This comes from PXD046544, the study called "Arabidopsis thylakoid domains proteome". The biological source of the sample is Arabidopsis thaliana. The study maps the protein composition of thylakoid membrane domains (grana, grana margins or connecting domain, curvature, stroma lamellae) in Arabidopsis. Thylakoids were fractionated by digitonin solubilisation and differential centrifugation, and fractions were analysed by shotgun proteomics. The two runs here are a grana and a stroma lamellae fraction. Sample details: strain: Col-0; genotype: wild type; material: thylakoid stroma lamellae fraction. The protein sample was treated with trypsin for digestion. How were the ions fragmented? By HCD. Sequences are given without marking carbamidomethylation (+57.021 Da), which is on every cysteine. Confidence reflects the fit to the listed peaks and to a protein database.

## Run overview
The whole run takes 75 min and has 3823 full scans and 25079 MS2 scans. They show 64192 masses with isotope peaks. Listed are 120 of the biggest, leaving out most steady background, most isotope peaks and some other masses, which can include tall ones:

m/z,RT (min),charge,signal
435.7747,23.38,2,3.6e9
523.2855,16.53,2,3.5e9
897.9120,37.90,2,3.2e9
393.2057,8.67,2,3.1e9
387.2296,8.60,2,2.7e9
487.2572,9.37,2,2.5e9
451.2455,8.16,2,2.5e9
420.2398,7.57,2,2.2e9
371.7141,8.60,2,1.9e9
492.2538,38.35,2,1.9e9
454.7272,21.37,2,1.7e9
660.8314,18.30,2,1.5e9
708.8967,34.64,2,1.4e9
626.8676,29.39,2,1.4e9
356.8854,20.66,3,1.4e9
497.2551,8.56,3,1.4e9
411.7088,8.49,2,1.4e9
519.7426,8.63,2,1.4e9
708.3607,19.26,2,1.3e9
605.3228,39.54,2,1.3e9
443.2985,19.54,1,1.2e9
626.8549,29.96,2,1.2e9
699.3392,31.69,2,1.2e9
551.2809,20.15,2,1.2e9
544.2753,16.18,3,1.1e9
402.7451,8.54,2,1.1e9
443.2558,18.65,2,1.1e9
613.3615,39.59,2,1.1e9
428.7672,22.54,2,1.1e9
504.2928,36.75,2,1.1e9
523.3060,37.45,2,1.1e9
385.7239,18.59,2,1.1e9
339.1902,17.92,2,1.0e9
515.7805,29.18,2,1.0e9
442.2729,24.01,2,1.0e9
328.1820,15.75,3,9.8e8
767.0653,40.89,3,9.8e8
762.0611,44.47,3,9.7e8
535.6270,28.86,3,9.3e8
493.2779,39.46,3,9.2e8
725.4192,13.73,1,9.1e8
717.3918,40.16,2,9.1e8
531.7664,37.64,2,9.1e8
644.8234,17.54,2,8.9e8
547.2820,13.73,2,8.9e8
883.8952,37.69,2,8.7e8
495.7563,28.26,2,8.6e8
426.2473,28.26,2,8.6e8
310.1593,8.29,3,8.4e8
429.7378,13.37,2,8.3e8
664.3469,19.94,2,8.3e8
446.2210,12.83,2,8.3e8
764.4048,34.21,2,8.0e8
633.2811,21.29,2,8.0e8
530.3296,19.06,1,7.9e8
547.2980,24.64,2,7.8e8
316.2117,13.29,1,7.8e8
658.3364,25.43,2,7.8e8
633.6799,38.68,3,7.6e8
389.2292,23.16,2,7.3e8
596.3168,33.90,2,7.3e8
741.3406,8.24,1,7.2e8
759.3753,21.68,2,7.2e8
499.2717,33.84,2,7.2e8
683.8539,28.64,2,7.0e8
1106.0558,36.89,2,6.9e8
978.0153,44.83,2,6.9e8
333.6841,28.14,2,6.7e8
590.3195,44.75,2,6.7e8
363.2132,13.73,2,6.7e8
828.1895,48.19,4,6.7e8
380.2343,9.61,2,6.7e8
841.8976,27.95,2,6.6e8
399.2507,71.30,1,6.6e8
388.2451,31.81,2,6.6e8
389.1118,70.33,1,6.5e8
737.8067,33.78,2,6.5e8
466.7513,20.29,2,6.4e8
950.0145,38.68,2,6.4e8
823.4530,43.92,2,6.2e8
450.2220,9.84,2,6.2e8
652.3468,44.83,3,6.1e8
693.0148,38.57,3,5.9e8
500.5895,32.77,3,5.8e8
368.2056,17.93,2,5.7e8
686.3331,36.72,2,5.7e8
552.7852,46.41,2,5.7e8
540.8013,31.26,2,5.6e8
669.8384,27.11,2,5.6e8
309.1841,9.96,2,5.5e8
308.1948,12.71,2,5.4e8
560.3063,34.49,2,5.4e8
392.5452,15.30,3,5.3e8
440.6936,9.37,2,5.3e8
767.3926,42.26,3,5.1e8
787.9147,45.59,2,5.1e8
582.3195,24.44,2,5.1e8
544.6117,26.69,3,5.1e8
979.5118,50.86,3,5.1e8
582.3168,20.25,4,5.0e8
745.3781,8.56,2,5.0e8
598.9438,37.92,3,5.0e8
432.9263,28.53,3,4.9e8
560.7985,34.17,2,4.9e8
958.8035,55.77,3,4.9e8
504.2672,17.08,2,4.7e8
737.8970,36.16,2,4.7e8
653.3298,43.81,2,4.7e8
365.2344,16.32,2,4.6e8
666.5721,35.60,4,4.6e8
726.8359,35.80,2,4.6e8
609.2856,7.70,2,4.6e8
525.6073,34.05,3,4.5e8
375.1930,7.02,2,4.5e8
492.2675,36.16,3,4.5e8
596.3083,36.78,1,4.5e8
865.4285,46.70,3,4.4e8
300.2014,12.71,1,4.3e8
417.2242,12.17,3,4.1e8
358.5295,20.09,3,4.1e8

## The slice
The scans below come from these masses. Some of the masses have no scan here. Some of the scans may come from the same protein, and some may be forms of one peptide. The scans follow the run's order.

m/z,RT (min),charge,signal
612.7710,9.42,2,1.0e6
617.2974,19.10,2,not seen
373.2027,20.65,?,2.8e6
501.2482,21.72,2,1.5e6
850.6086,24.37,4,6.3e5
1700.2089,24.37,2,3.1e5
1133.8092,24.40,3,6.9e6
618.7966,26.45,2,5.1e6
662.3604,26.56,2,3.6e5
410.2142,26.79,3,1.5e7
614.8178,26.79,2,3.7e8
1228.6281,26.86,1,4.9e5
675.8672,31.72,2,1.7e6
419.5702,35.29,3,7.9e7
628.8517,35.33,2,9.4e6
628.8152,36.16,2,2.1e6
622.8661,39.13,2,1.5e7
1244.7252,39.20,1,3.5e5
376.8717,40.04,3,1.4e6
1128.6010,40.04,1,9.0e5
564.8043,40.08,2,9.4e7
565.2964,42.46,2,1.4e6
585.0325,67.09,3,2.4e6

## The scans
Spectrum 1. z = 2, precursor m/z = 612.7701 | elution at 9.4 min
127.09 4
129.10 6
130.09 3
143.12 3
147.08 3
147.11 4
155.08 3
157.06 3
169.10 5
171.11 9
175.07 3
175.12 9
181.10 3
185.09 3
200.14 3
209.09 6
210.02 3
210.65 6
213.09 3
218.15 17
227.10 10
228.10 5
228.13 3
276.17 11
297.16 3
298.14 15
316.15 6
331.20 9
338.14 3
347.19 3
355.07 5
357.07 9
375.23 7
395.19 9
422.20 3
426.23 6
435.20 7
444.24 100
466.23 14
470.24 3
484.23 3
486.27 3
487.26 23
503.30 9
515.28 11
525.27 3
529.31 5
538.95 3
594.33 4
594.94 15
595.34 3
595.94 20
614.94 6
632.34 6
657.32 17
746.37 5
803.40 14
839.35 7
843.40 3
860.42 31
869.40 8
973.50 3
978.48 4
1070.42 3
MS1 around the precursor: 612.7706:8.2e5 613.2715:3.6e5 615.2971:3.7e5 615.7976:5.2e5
Top candidate: no reliable match

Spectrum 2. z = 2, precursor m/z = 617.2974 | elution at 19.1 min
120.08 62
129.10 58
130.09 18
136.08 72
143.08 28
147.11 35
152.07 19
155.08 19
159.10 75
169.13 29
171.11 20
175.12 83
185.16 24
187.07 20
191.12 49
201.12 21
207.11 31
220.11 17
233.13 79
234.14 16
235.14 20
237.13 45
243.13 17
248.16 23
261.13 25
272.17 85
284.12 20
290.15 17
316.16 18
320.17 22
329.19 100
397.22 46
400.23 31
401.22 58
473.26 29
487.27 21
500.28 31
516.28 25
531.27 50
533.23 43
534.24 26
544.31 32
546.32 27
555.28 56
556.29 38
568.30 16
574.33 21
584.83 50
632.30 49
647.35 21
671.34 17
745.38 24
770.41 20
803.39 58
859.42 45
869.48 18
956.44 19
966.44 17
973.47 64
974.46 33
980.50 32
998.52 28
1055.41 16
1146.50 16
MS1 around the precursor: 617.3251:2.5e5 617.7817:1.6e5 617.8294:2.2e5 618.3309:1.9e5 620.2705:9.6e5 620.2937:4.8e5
Top candidate: M(ox)INNLVQDRD (99%)
Source protein: Lycopene beta cyclase, chloroplastic (LCY1, Q38933)
Peak labels: 233.13 is a2; 973.47 is y8; 632.30 is y5; 859.42 is y7; 533.23 is y4; 261.13 is b2; 745.38 is y6; 956.44 is y8-NH3; 290.15 is y2

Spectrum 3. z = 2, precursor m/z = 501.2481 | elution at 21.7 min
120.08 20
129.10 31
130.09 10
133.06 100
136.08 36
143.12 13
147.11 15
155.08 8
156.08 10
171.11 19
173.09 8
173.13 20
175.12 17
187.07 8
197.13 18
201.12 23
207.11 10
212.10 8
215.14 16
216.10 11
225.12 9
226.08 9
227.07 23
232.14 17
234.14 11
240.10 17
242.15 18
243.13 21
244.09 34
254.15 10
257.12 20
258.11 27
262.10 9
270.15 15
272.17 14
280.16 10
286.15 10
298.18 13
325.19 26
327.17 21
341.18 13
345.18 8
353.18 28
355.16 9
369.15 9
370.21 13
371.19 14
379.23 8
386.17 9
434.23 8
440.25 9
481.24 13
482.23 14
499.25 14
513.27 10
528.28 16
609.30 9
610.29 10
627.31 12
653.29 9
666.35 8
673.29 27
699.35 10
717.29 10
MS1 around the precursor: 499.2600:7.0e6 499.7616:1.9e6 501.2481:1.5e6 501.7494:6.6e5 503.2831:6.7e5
Top candidate: EGAIQQLEN (99%)
Source protein: ATP synthase subunit b, chloroplastic (atpF, P56759)
Peak labels: 133.06 is y1; 244.09 is y2-H2O; 353.18 is b4-H2O; 258.11 is b3; 242.15 is GAI internal; 240.10 is b3-H2O; 371.19 is b4; 499.25 is b5; 482.23 is b5-NH3; 481.24 is b5-H2O; 370.21 is IQQ internal; 627.31 is b6; 610.29 is b6-NH3; 609.30 is b6-H2O; 262.10 is y2; 187.07 is b2

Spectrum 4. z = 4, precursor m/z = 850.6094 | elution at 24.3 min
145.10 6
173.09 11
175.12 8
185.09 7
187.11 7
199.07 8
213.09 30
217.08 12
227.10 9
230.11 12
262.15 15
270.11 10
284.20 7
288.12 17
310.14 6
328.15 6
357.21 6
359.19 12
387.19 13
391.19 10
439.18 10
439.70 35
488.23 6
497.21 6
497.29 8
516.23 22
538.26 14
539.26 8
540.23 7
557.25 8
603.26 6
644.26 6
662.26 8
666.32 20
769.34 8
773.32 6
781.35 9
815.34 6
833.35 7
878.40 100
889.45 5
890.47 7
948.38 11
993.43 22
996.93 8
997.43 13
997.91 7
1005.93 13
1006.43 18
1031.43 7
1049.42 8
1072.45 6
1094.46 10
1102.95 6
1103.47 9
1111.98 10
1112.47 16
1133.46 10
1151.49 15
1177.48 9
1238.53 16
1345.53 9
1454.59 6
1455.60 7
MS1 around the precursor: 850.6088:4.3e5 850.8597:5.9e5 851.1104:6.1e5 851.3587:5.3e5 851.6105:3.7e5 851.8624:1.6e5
Top candidate: ATDVESTEDTQPDPETTQSESGTDPDQFESR (99%)
Source protein: hypothetical protein (At3g12345, A0A384KES6)
Peak labels: 878.40 is y7; 439.70 is y7^2; 213.09 is PD internal; 993.43 is y8; 516.23 is b5; 666.32 is y5; 1006.43 is y18^2 isotope; 288.12 is b3; 1238.53 is y11; 262.15 is y2; 1151.49 is y10; 538.26 is y4; 387.19 is b4; 1005.93 is y18^2; 997.43 is y18-NH3^2; 359.19 is a4; 230.11 is TQ internal; 217.08 is TD internal; 948.38 is b9; 173.09 is b2; 1094.46 is y9; 270.11 is b3-H2O; 1111.98 is y20^2; 391.19 is y3; 439.18 is PDPE internal; 1177.48 is b11; 781.35 is y6; 1103.47 is y20-NH3^2; 227.10 is PE internal; 199.07 is TD-H2O internal; 996.93 is y18-H2O^2; 175.12 is y1; 557.25 is PETTQ internal; 1049.42 is b10; 185.09 is PD-CO internal; 833.35 is b8; 540.23 is PDPET internal; 1455.60 is y13 isotope; 1031.43 is b10-H2O; 1454.59 is y13; 145.10 is a2; 1102.95 is y20-H2O^2; 497.21 is y8^2; 310.14 is PDP internal; 488.23 is a5; 603.26 is b6; 815.34 is b8-H2O; 328.15 is PET internal

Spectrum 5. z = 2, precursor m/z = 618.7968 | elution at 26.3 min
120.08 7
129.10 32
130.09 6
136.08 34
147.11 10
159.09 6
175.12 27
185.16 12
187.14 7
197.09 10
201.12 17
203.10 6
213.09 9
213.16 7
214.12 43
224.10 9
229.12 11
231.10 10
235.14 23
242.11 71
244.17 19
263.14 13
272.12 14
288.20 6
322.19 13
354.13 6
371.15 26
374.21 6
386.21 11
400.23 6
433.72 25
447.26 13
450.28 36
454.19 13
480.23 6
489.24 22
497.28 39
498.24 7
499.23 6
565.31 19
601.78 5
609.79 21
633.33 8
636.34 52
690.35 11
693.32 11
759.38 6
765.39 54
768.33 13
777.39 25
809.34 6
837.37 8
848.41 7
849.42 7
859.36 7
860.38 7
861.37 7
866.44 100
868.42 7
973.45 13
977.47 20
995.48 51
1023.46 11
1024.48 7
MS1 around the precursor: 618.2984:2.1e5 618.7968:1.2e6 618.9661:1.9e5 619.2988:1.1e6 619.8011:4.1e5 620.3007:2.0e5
Top candidate: (fo)-NVETEADKFR (85%)
Source protein: ATP synthase subunit b, chloroplastic (atpF, P56759)
Peak labels: 866.44 is y7; 242.11 is b2; 765.39 is y6; 636.34 is y5; 995.48 is y8; 214.12 is a2; 450.28 is y3; 175.12 is y1; 371.15 is b3; 433.72 is y7^2; 489.24 is y8-H2O^2; 609.79 is parent-H2O^2; 977.47 is y8-H2O; 565.31 is y4; 201.12 is VE-CO internal; 454.19 is b4-H2O; 322.19 is y2; 229.12 is VE internal; 231.10 is ET internal; 213.09 is ET-H2O internal; 224.10 is b2-H2O; 120.08 is immonium F; 498.24 is y8^2; 849.42 is y7-NH3; 203.10 is ET-CO internal; 354.13 is b3-NH3

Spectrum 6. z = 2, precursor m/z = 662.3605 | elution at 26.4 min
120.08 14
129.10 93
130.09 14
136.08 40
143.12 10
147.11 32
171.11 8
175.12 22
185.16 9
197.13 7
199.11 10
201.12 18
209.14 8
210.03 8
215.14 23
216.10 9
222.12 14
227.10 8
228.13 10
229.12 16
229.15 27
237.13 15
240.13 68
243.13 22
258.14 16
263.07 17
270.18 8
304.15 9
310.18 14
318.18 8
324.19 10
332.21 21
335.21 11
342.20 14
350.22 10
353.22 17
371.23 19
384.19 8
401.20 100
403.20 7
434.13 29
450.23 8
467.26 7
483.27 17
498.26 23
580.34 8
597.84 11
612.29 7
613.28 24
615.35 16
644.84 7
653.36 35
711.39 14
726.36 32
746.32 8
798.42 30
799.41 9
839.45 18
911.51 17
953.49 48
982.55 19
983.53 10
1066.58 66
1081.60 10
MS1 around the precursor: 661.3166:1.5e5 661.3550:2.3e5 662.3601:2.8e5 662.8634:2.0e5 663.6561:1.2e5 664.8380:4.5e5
Top candidate: EKLNLIDSTYK (99%)
Source protein: ATP synthase subunit b, chloroplastic (atpF, P56759) (or a close relative)
Peak labels: 129.10 is y1-H2O; 240.13 is b2-H2O; 1066.58 is y9; 953.49 is y8; 136.08 is immonium Y; 653.36 is parent-H2O^2; 147.11 is y1; 726.36 is y6; 613.28 is y5; 498.26 is y4; 371.23 is b3; 839.45 is y7; 353.22 is b3-H2O; 258.14 is b2; 310.18 is y2; 342.20 is LID internal; 130.09 is y1-NH3; 597.84 is y10^2; 580.34 is b5-H2O; 467.26 is b4-H2O

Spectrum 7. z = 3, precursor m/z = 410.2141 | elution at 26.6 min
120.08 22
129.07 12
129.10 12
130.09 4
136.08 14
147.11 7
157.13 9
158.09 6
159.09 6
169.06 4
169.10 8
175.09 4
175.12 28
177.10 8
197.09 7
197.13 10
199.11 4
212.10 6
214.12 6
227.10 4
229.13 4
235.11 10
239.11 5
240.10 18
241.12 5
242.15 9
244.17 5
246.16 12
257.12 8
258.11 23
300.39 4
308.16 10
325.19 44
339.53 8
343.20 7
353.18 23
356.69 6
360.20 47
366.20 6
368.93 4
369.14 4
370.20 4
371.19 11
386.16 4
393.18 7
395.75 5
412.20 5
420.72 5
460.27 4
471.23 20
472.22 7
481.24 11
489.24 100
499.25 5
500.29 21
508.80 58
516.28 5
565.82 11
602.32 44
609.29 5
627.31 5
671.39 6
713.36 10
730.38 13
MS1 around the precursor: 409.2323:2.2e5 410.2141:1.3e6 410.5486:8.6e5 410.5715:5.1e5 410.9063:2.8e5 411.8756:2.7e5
Relative to scan 3, the neutral mass is about 227.14 Da heavier. Recurring here: that scan's b3, b4, b5 and b6. Shifted by that mass: scan 3's y1 to 360.20 (y3 here), y2 to 489.24 (y4 here).
Top candidate: EGAIQQLENAR (99%)
Source protein: ATP synthase subunit b, chloroplastic (atpF, P56759)
Peak labels: 489.24 is y4; 360.20 is y3; 602.32 is y5; 175.12 is y1; 353.18 is b4-H2O; 258.11 is b3; 471.23 is y4-H2O; 240.10 is b3-H2O; 730.38 is y6; 246.16 is y2; 129.07 is GA internal; 481.24 is b5-H2O; 371.19 is b4; 713.36 is y6-NH3; 242.15 is IQ internal; 257.12 is QQ internal; 158.09 is y1-NH3; 356.69 is y6-H2O^2; 627.31 is b6; 609.29 is b6-H2O; 420.72 is y7-H2O^2; 499.25 is b5; 229.13 is y2-NH3; 169.06 is b2-H2O

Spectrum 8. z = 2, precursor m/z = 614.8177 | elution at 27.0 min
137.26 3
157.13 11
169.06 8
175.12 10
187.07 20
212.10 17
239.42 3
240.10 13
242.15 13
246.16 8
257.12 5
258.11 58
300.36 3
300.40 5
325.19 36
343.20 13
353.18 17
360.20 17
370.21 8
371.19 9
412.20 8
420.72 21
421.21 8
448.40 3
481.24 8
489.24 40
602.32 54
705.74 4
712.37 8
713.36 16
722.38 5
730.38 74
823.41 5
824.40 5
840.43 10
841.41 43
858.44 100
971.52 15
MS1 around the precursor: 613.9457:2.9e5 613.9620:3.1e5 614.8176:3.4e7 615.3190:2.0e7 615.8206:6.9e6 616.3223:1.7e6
The same neutral mass as scan 7, at another charge and at about the same time. The peaks in common include scan 7's b3, b4, y1, y2, y3, y4, y5 and y6.
Top candidate: EGAIQQLENAR (99%)
Source protein: ATP synthase subunit b, chloroplastic (atpF, P56759)
Peak labels: 858.44 is y7; 730.38 is y6; 258.11 is b3; 602.32 is y5; 841.41 is y7-NH3; 489.24 is y4; 420.72 is y7-H2O^2; 187.07 is b2; 353.18 is b4-H2O; 360.20 is y3; 713.36 is y6-NH3; 971.52 is y8; 343.20 is a4; 242.15 is IQ internal; 240.10 is b3-H2O; 175.12 is y1; 840.43 is y7-H2O; 371.19 is b4; 712.37 is y6-H2O; 421.21 is y7-NH3^2; 246.16 is y2; 481.24 is b5-H2O; 169.06 is b2-H2O; 370.21 is IQQ internal; 257.12 is QQ internal; 722.38 is b7-H2O

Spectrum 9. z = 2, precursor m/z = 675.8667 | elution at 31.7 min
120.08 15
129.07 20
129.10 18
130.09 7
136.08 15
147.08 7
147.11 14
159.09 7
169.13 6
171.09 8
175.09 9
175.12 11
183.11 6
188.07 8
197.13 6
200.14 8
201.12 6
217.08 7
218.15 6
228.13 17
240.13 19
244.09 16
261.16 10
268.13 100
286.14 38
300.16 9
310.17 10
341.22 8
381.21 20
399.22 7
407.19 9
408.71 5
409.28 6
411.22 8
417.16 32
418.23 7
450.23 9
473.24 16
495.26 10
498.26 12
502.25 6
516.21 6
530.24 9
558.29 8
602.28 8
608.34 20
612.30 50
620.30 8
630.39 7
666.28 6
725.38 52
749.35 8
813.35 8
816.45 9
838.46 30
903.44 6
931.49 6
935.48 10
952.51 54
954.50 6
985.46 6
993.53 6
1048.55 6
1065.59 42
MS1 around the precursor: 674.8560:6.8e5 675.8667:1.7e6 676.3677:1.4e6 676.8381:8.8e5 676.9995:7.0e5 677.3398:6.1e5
Top candidate: EK(fo)LNLINSTYK (85%)
Source protein: ATP synthase subunit b, chloroplastic (atpF, P56759)
Peak labels: 268.13 is b2-H2O; 952.51 is y8; 725.38 is y6; 612.30 is y5; 1065.59 is y9; 286.14 is b2; 838.46 is y7; 381.21 is b3-H2O; 608.34 is b5-H2O; 129.10 is y1-H2O; 228.13 is LN internal; 136.08 is immonium Y; 147.11 is y1; 310.17 is y2; 935.48 is y8-NH3; 495.26 is b4-H2O; 200.14 is LN-CO internal; 341.22 is LNL internal; 411.22 is y3; 130.09 is y1-NH3; 399.22 is b3

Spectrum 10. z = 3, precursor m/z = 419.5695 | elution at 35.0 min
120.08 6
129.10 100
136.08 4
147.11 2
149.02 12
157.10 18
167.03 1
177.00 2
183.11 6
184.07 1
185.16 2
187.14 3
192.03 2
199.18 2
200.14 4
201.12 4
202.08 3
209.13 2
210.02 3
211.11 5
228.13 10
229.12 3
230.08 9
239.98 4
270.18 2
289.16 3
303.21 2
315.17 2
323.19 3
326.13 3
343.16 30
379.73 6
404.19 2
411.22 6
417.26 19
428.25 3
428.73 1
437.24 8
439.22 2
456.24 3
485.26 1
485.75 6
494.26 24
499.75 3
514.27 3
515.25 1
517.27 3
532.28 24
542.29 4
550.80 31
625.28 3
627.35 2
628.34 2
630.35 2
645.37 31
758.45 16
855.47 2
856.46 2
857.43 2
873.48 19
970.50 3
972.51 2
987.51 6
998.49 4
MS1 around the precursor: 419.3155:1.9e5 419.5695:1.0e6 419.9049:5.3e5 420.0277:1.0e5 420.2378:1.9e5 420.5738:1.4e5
Top candidate: GVLNDLLDNRK (99%)
Source protein: ATP synthase subunit b, chloroplastic (atpF, P56759)
Peak labels: 129.10 is a2; 645.37 is y5; 550.80 is y9^2; 343.16 is LND internal; 494.26 is y8^2; 532.28 is y4; 417.26 is y3; 873.48 is y7; 157.10 is b2; 758.45 is y6; 228.13 is LN internal; 230.08 is ND internal; 437.24 is y7^2; 379.73 is y6^2; 987.51 is y8; 485.75 is y8-NH3^2; 201.12 is DL-CO internal; 542.29 is y9-NH3^2; 200.14 is LN-CO internal; 323.19 is y5^2; 456.24 is LNDL internal; 202.08 is ND-CO internal; 970.50 is y8-NH3; 514.27 is y4-H2O; 229.12 is DL internal; 856.46 is y7-NH3; 303.21 is y2; 627.35 is y5-H2O; 628.34 is y5-NH3; 147.11 is y1; 209.13 is y3^2; 270.18 is b3; 855.47 is y7-H2O; 515.25 is y4-NH3; 428.73 is y7-NH3^2; 485.26 is y8-H2O^2

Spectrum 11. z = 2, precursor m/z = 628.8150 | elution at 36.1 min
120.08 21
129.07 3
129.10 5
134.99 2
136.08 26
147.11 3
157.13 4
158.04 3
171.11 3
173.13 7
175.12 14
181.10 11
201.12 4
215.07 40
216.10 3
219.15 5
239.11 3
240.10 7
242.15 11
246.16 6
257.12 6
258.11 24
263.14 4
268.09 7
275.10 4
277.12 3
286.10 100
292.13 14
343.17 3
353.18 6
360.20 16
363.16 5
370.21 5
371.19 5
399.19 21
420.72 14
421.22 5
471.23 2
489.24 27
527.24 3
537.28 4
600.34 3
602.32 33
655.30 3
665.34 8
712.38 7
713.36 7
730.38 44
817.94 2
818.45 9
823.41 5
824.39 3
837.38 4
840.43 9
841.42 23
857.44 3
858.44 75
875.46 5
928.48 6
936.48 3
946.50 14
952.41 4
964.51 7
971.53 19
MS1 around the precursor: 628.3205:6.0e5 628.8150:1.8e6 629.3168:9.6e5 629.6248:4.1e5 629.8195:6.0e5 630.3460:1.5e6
Against scan 8, this peptide measures about 27.99 Da heavier. Shared peaks include scan 8's y1, y2, y3, y4, y5, y6, y7 and y8. Moved by the same mass: scan 8's b2 to 215.07, b3 to 286.10, b4 to 399.19.
Top candidate: (fo)-EGAIQQLENAR (90%)
Source protein: ATP synthase subunit b, chloroplastic (atpF, P56759)
Peak labels: 286.10 is b3; 858.44 is y7; 730.38 is y6; 215.07 is b2; 602.32 is y5; 489.24 is y4; 258.11 is a3; 841.42 is y7-NH3; 399.19 is b4; 971.53 is y8; 360.20 is y3; 420.72 is y7-H2O^2; 175.12 is y1; 242.15 is IQ internal; 840.43 is y7-H2O; 712.38 is y6-H2O; 713.36 is y6-NH3; 268.09 is b3-H2O; 246.16 is y2; 257.12 is QQ internal; 371.19 is a4; 421.22 is y7-NH3^2; 370.21 is IQQ internal; 655.30 is b6; 129.07 is GA internal; 343.17 is y3-NH3; 527.24 is b5; 158.04 is b1; 471.23 is y4-H2O

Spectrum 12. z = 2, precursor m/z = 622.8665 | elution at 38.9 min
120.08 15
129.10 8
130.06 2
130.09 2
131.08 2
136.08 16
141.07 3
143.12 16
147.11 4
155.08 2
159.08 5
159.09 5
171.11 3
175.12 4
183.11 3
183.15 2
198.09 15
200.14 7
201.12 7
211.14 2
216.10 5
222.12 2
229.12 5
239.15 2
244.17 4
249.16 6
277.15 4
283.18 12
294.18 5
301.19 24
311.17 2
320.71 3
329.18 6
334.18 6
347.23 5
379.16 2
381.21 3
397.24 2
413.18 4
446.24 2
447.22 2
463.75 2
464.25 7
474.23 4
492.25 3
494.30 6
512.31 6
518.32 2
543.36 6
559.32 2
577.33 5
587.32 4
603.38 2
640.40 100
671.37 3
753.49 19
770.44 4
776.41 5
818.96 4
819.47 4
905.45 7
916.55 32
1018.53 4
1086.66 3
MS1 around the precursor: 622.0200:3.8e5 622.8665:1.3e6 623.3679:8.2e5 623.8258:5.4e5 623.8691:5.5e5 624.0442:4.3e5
Top candidate: GTGIYLPPVSLK (99%)
Source protein: hypothetical protein (At3g12345, A0A384KES6)
Peak labels: 640.40 is y6; 916.55 is y8; 301.19 is a4; 753.49 is y7; 143.12 is GI-CO internal; 136.08 is immonium Y; 198.09 is b3-H2O; 129.10 is y1-H2O; 464.25 is a5; 201.12 is SL internal; 329.18 is b4; 249.16 is IY-CO internal; 494.30 is PPVSL internal; 334.18 is GIY internal; 347.23 is y3; 294.18 is PPV internal; 216.10 is b3; 159.08 is b2; 277.15 is IY internal; 147.11 is y1; 587.32 is b6-H2O; 474.23 is b5-H2O; 141.07 is b2-H2O; 381.21 is PPVS internal; 492.25 is b5; 320.71 is y6^2; 183.11 is SL-H2O internal; 1086.66 is y10; 171.11 is GI internal; 311.17 is b4-H2O; 130.09 is y1-NH3; 131.08 is a2; 183.15 is LP-CO internal; 397.24 is PVSL internal; 211.14 is LP internal

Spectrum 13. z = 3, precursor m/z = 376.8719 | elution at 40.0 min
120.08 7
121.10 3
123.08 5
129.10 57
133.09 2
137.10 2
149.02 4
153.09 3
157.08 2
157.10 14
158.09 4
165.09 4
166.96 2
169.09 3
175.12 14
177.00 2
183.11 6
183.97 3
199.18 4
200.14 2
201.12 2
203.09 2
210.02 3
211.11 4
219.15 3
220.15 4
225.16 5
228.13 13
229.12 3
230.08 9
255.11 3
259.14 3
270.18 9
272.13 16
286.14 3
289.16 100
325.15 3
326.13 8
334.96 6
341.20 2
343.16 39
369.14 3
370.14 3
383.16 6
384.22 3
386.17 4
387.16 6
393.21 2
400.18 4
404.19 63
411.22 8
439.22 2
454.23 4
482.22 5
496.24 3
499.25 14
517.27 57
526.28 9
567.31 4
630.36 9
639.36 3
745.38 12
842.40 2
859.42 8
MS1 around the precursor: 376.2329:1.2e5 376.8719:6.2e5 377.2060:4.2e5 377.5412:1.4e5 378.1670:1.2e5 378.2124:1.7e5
Relative to scan 10, the neutral mass is about 128.09 Da lighter. Shared peaks include that scan's b2 and b3. Moved by the same mass, divided by the ion's charge: scan 10's y2 to 175.12 (y1 here), y3 to 289.16 (y2 here), y4 to 404.19 (y3 here), y5 to 517.27 (y4 here), y5^2 to 259.14 (y4^2 here).
Top candidate: GVLNDLLDNR (99%)
Source protein: ATP synthase subunit b, chloroplastic (atpF, P56759)
Peak labels: 289.16 is y2; 404.19 is y3; 129.10 is a2; 517.27 is y4; 343.16 is LND internal; 272.13 is y2-NH3; 499.25 is b5; 157.10 is b2; 175.12 is y1; 228.13 is LN internal; 745.38 is y6; 230.08 is ND internal; 270.18 is b3; 630.36 is y5; 859.42 is y7; 387.16 is y3-NH3; 482.22 is b5-NH3; 158.09 is y1-NH3; 259.14 is y4^2; 229.12 is DL internal; 384.22 is b4; 201.12 is DL-CO internal; 200.14 is LN-CO internal; 842.40 is y7-NH3

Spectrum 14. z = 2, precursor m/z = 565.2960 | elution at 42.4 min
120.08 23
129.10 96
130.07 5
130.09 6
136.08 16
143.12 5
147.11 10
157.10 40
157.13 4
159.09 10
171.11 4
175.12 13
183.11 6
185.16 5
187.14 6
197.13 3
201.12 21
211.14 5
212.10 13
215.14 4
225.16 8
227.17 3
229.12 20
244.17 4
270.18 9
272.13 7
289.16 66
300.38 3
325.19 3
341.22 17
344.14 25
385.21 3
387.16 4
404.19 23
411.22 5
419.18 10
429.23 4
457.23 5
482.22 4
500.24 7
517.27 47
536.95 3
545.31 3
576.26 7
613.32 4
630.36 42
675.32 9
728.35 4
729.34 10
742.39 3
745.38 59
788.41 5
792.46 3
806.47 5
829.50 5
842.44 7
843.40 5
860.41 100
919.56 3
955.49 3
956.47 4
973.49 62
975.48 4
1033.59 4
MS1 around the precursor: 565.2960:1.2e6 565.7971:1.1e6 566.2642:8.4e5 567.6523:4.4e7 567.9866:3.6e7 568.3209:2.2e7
Against scan 13, this peptide measures about 0.98 Da heavier. Shared peaks include scan 13's b2, b3, y1, y2, y3, y4, y5 and y6. Shifted by that mass: scan 13's b4 to 385.21, b5 to 500.24, y7 to 860.41.
Top candidate: GVLN(deam)DLLDNR (99%)
Source protein: ATP synthase subunit b, chloroplastic (atpF, P56759)
Peak labels: 860.41 is y7; 129.10 is a2; 289.16 is y2; 973.49 is y8; 745.38 is y6; 517.27 is y4; 630.36 is y5; 157.10 is b2; 344.14 is LN(deam)D internal; 404.19 is y3; 201.12 is LN(deam)-CO internal; 229.12 is LN(deam) internal; 175.12 is y1; 270.18 is b3; 272.13 is y2-NH3; 500.24 is b5; 457.23 is LN(deam)DL internal; 956.47 is y8-NH3; 387.16 is y3-NH3; 728.35 is y6-NH3; 613.32 is b6; 482.22 is b5-H2O; 385.21 is b4; 227.17 is LL internal

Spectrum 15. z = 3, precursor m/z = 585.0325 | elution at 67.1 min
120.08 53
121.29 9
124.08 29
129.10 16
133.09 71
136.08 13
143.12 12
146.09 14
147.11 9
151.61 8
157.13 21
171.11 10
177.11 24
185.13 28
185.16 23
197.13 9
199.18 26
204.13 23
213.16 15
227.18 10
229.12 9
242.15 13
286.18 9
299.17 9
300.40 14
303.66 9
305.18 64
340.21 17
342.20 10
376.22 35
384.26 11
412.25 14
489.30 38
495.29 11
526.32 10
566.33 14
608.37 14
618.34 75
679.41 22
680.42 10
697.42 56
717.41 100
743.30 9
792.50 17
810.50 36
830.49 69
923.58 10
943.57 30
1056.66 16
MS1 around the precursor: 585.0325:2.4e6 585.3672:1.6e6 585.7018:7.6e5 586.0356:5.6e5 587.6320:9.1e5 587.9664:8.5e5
Top candidate: IAGLGLTALLLVELATGK (99%)
Source protein: hypothetical protein (At3g12345, A0A384KES6)
Peak labels: 717.41 is y7; 618.34 is y6; 830.49 is y8; 305.18 is y3; 697.42 is b8; 489.30 is y5; 810.50 is b9; 376.22 is y4; 943.57 is y9; 185.13 is b2; 199.18 is LL-CO internal; 185.16 is LV-CO internal; 204.13 is y2; 679.41 is b8-H2O; 157.13 is a2; 792.50 is b9-H2O; 1056.66 is y10; 129.10 is y1-H2O; 213.16 is LV internal; 608.37 is b7-H2O; 412.25 is b5; 242.15 is b3; 143.12 is GL-CO internal; 384.26 is a5; 342.20 is LVE internal; 227.18 is LL internal; 923.58 is b10; 171.11 is GL internal; 299.17 is AGLG internal; 229.12 is VE internal; 286.18 is LTA internal; 147.11 is y1

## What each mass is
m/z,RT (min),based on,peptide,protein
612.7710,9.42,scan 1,not assigned,-
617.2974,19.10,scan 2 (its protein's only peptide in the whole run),M(ox)INNLVQDRD,LCY1 (rests on one peptide)
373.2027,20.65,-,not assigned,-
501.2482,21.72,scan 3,EGAIQQLEN,atpF
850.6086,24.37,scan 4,ATDVESTEDTQPDPETTQSESGTDPDQFESR,hypothetical protein (A0A384KES6)
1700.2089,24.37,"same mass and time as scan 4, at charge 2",ATDVESTEDTQPDPETTQSESGTDPDQFESR,hypothetical protein (A0A384KES6)
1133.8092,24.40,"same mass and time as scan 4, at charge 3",ATDVESTEDTQPDPETTQSESGTDPDQFESR,hypothetical protein (A0A384KES6)
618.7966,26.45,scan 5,(fo)-NVETEADKFR,atpF
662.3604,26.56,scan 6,EKLNLIDSTYK,atpF (or a close relative)
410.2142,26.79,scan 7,EGAIQQLENAR,atpF
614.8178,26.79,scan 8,EGAIQQLENAR,atpF
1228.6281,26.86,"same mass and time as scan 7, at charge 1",EGAIQQLENAR,atpF
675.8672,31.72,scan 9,EK(fo)LNLINSTYK,atpF
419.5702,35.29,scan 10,GVLNDLLDNRK,atpF
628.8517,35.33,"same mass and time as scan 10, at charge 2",GVLNDLLDNRK,atpF
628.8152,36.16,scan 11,(fo)-EGAIQQLENAR,atpF
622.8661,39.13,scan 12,GTGIYLPPVSLK,hypothetical protein (A0A384KES6)
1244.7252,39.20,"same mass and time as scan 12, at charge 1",GTGIYLPPVSLK,hypothetical protein (A0A384KES6)
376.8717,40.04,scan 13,GVLNDLLDNR,atpF
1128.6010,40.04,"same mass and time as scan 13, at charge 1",GVLNDLLDNR,atpF
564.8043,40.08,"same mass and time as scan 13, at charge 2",GVLNDLLDNR,atpF
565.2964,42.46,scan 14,GVLN(deam)DLLDNR,atpF
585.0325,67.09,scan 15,IAGLGLTALLLVELATGK,hypothetical protein (A0A384KES6)

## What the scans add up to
- Scans 3, 5, 6, 7, 8, 9, 10, 11, 13 and 14: 7 peptides of ATP synthase subunit b, chloroplastic (atpF, P56759). These scans cover residues 47-57, 72-82, 87-96 and 106-116 of its 184 residues. 1 of the peptides could also come from a close relative.
- Scans 4, 12 and 15: 3 peptides of hypothetical protein (At3g12345, A0A384KES6). These scans cover residues 33-63, 95-106 and 130-147 of its 186 residues.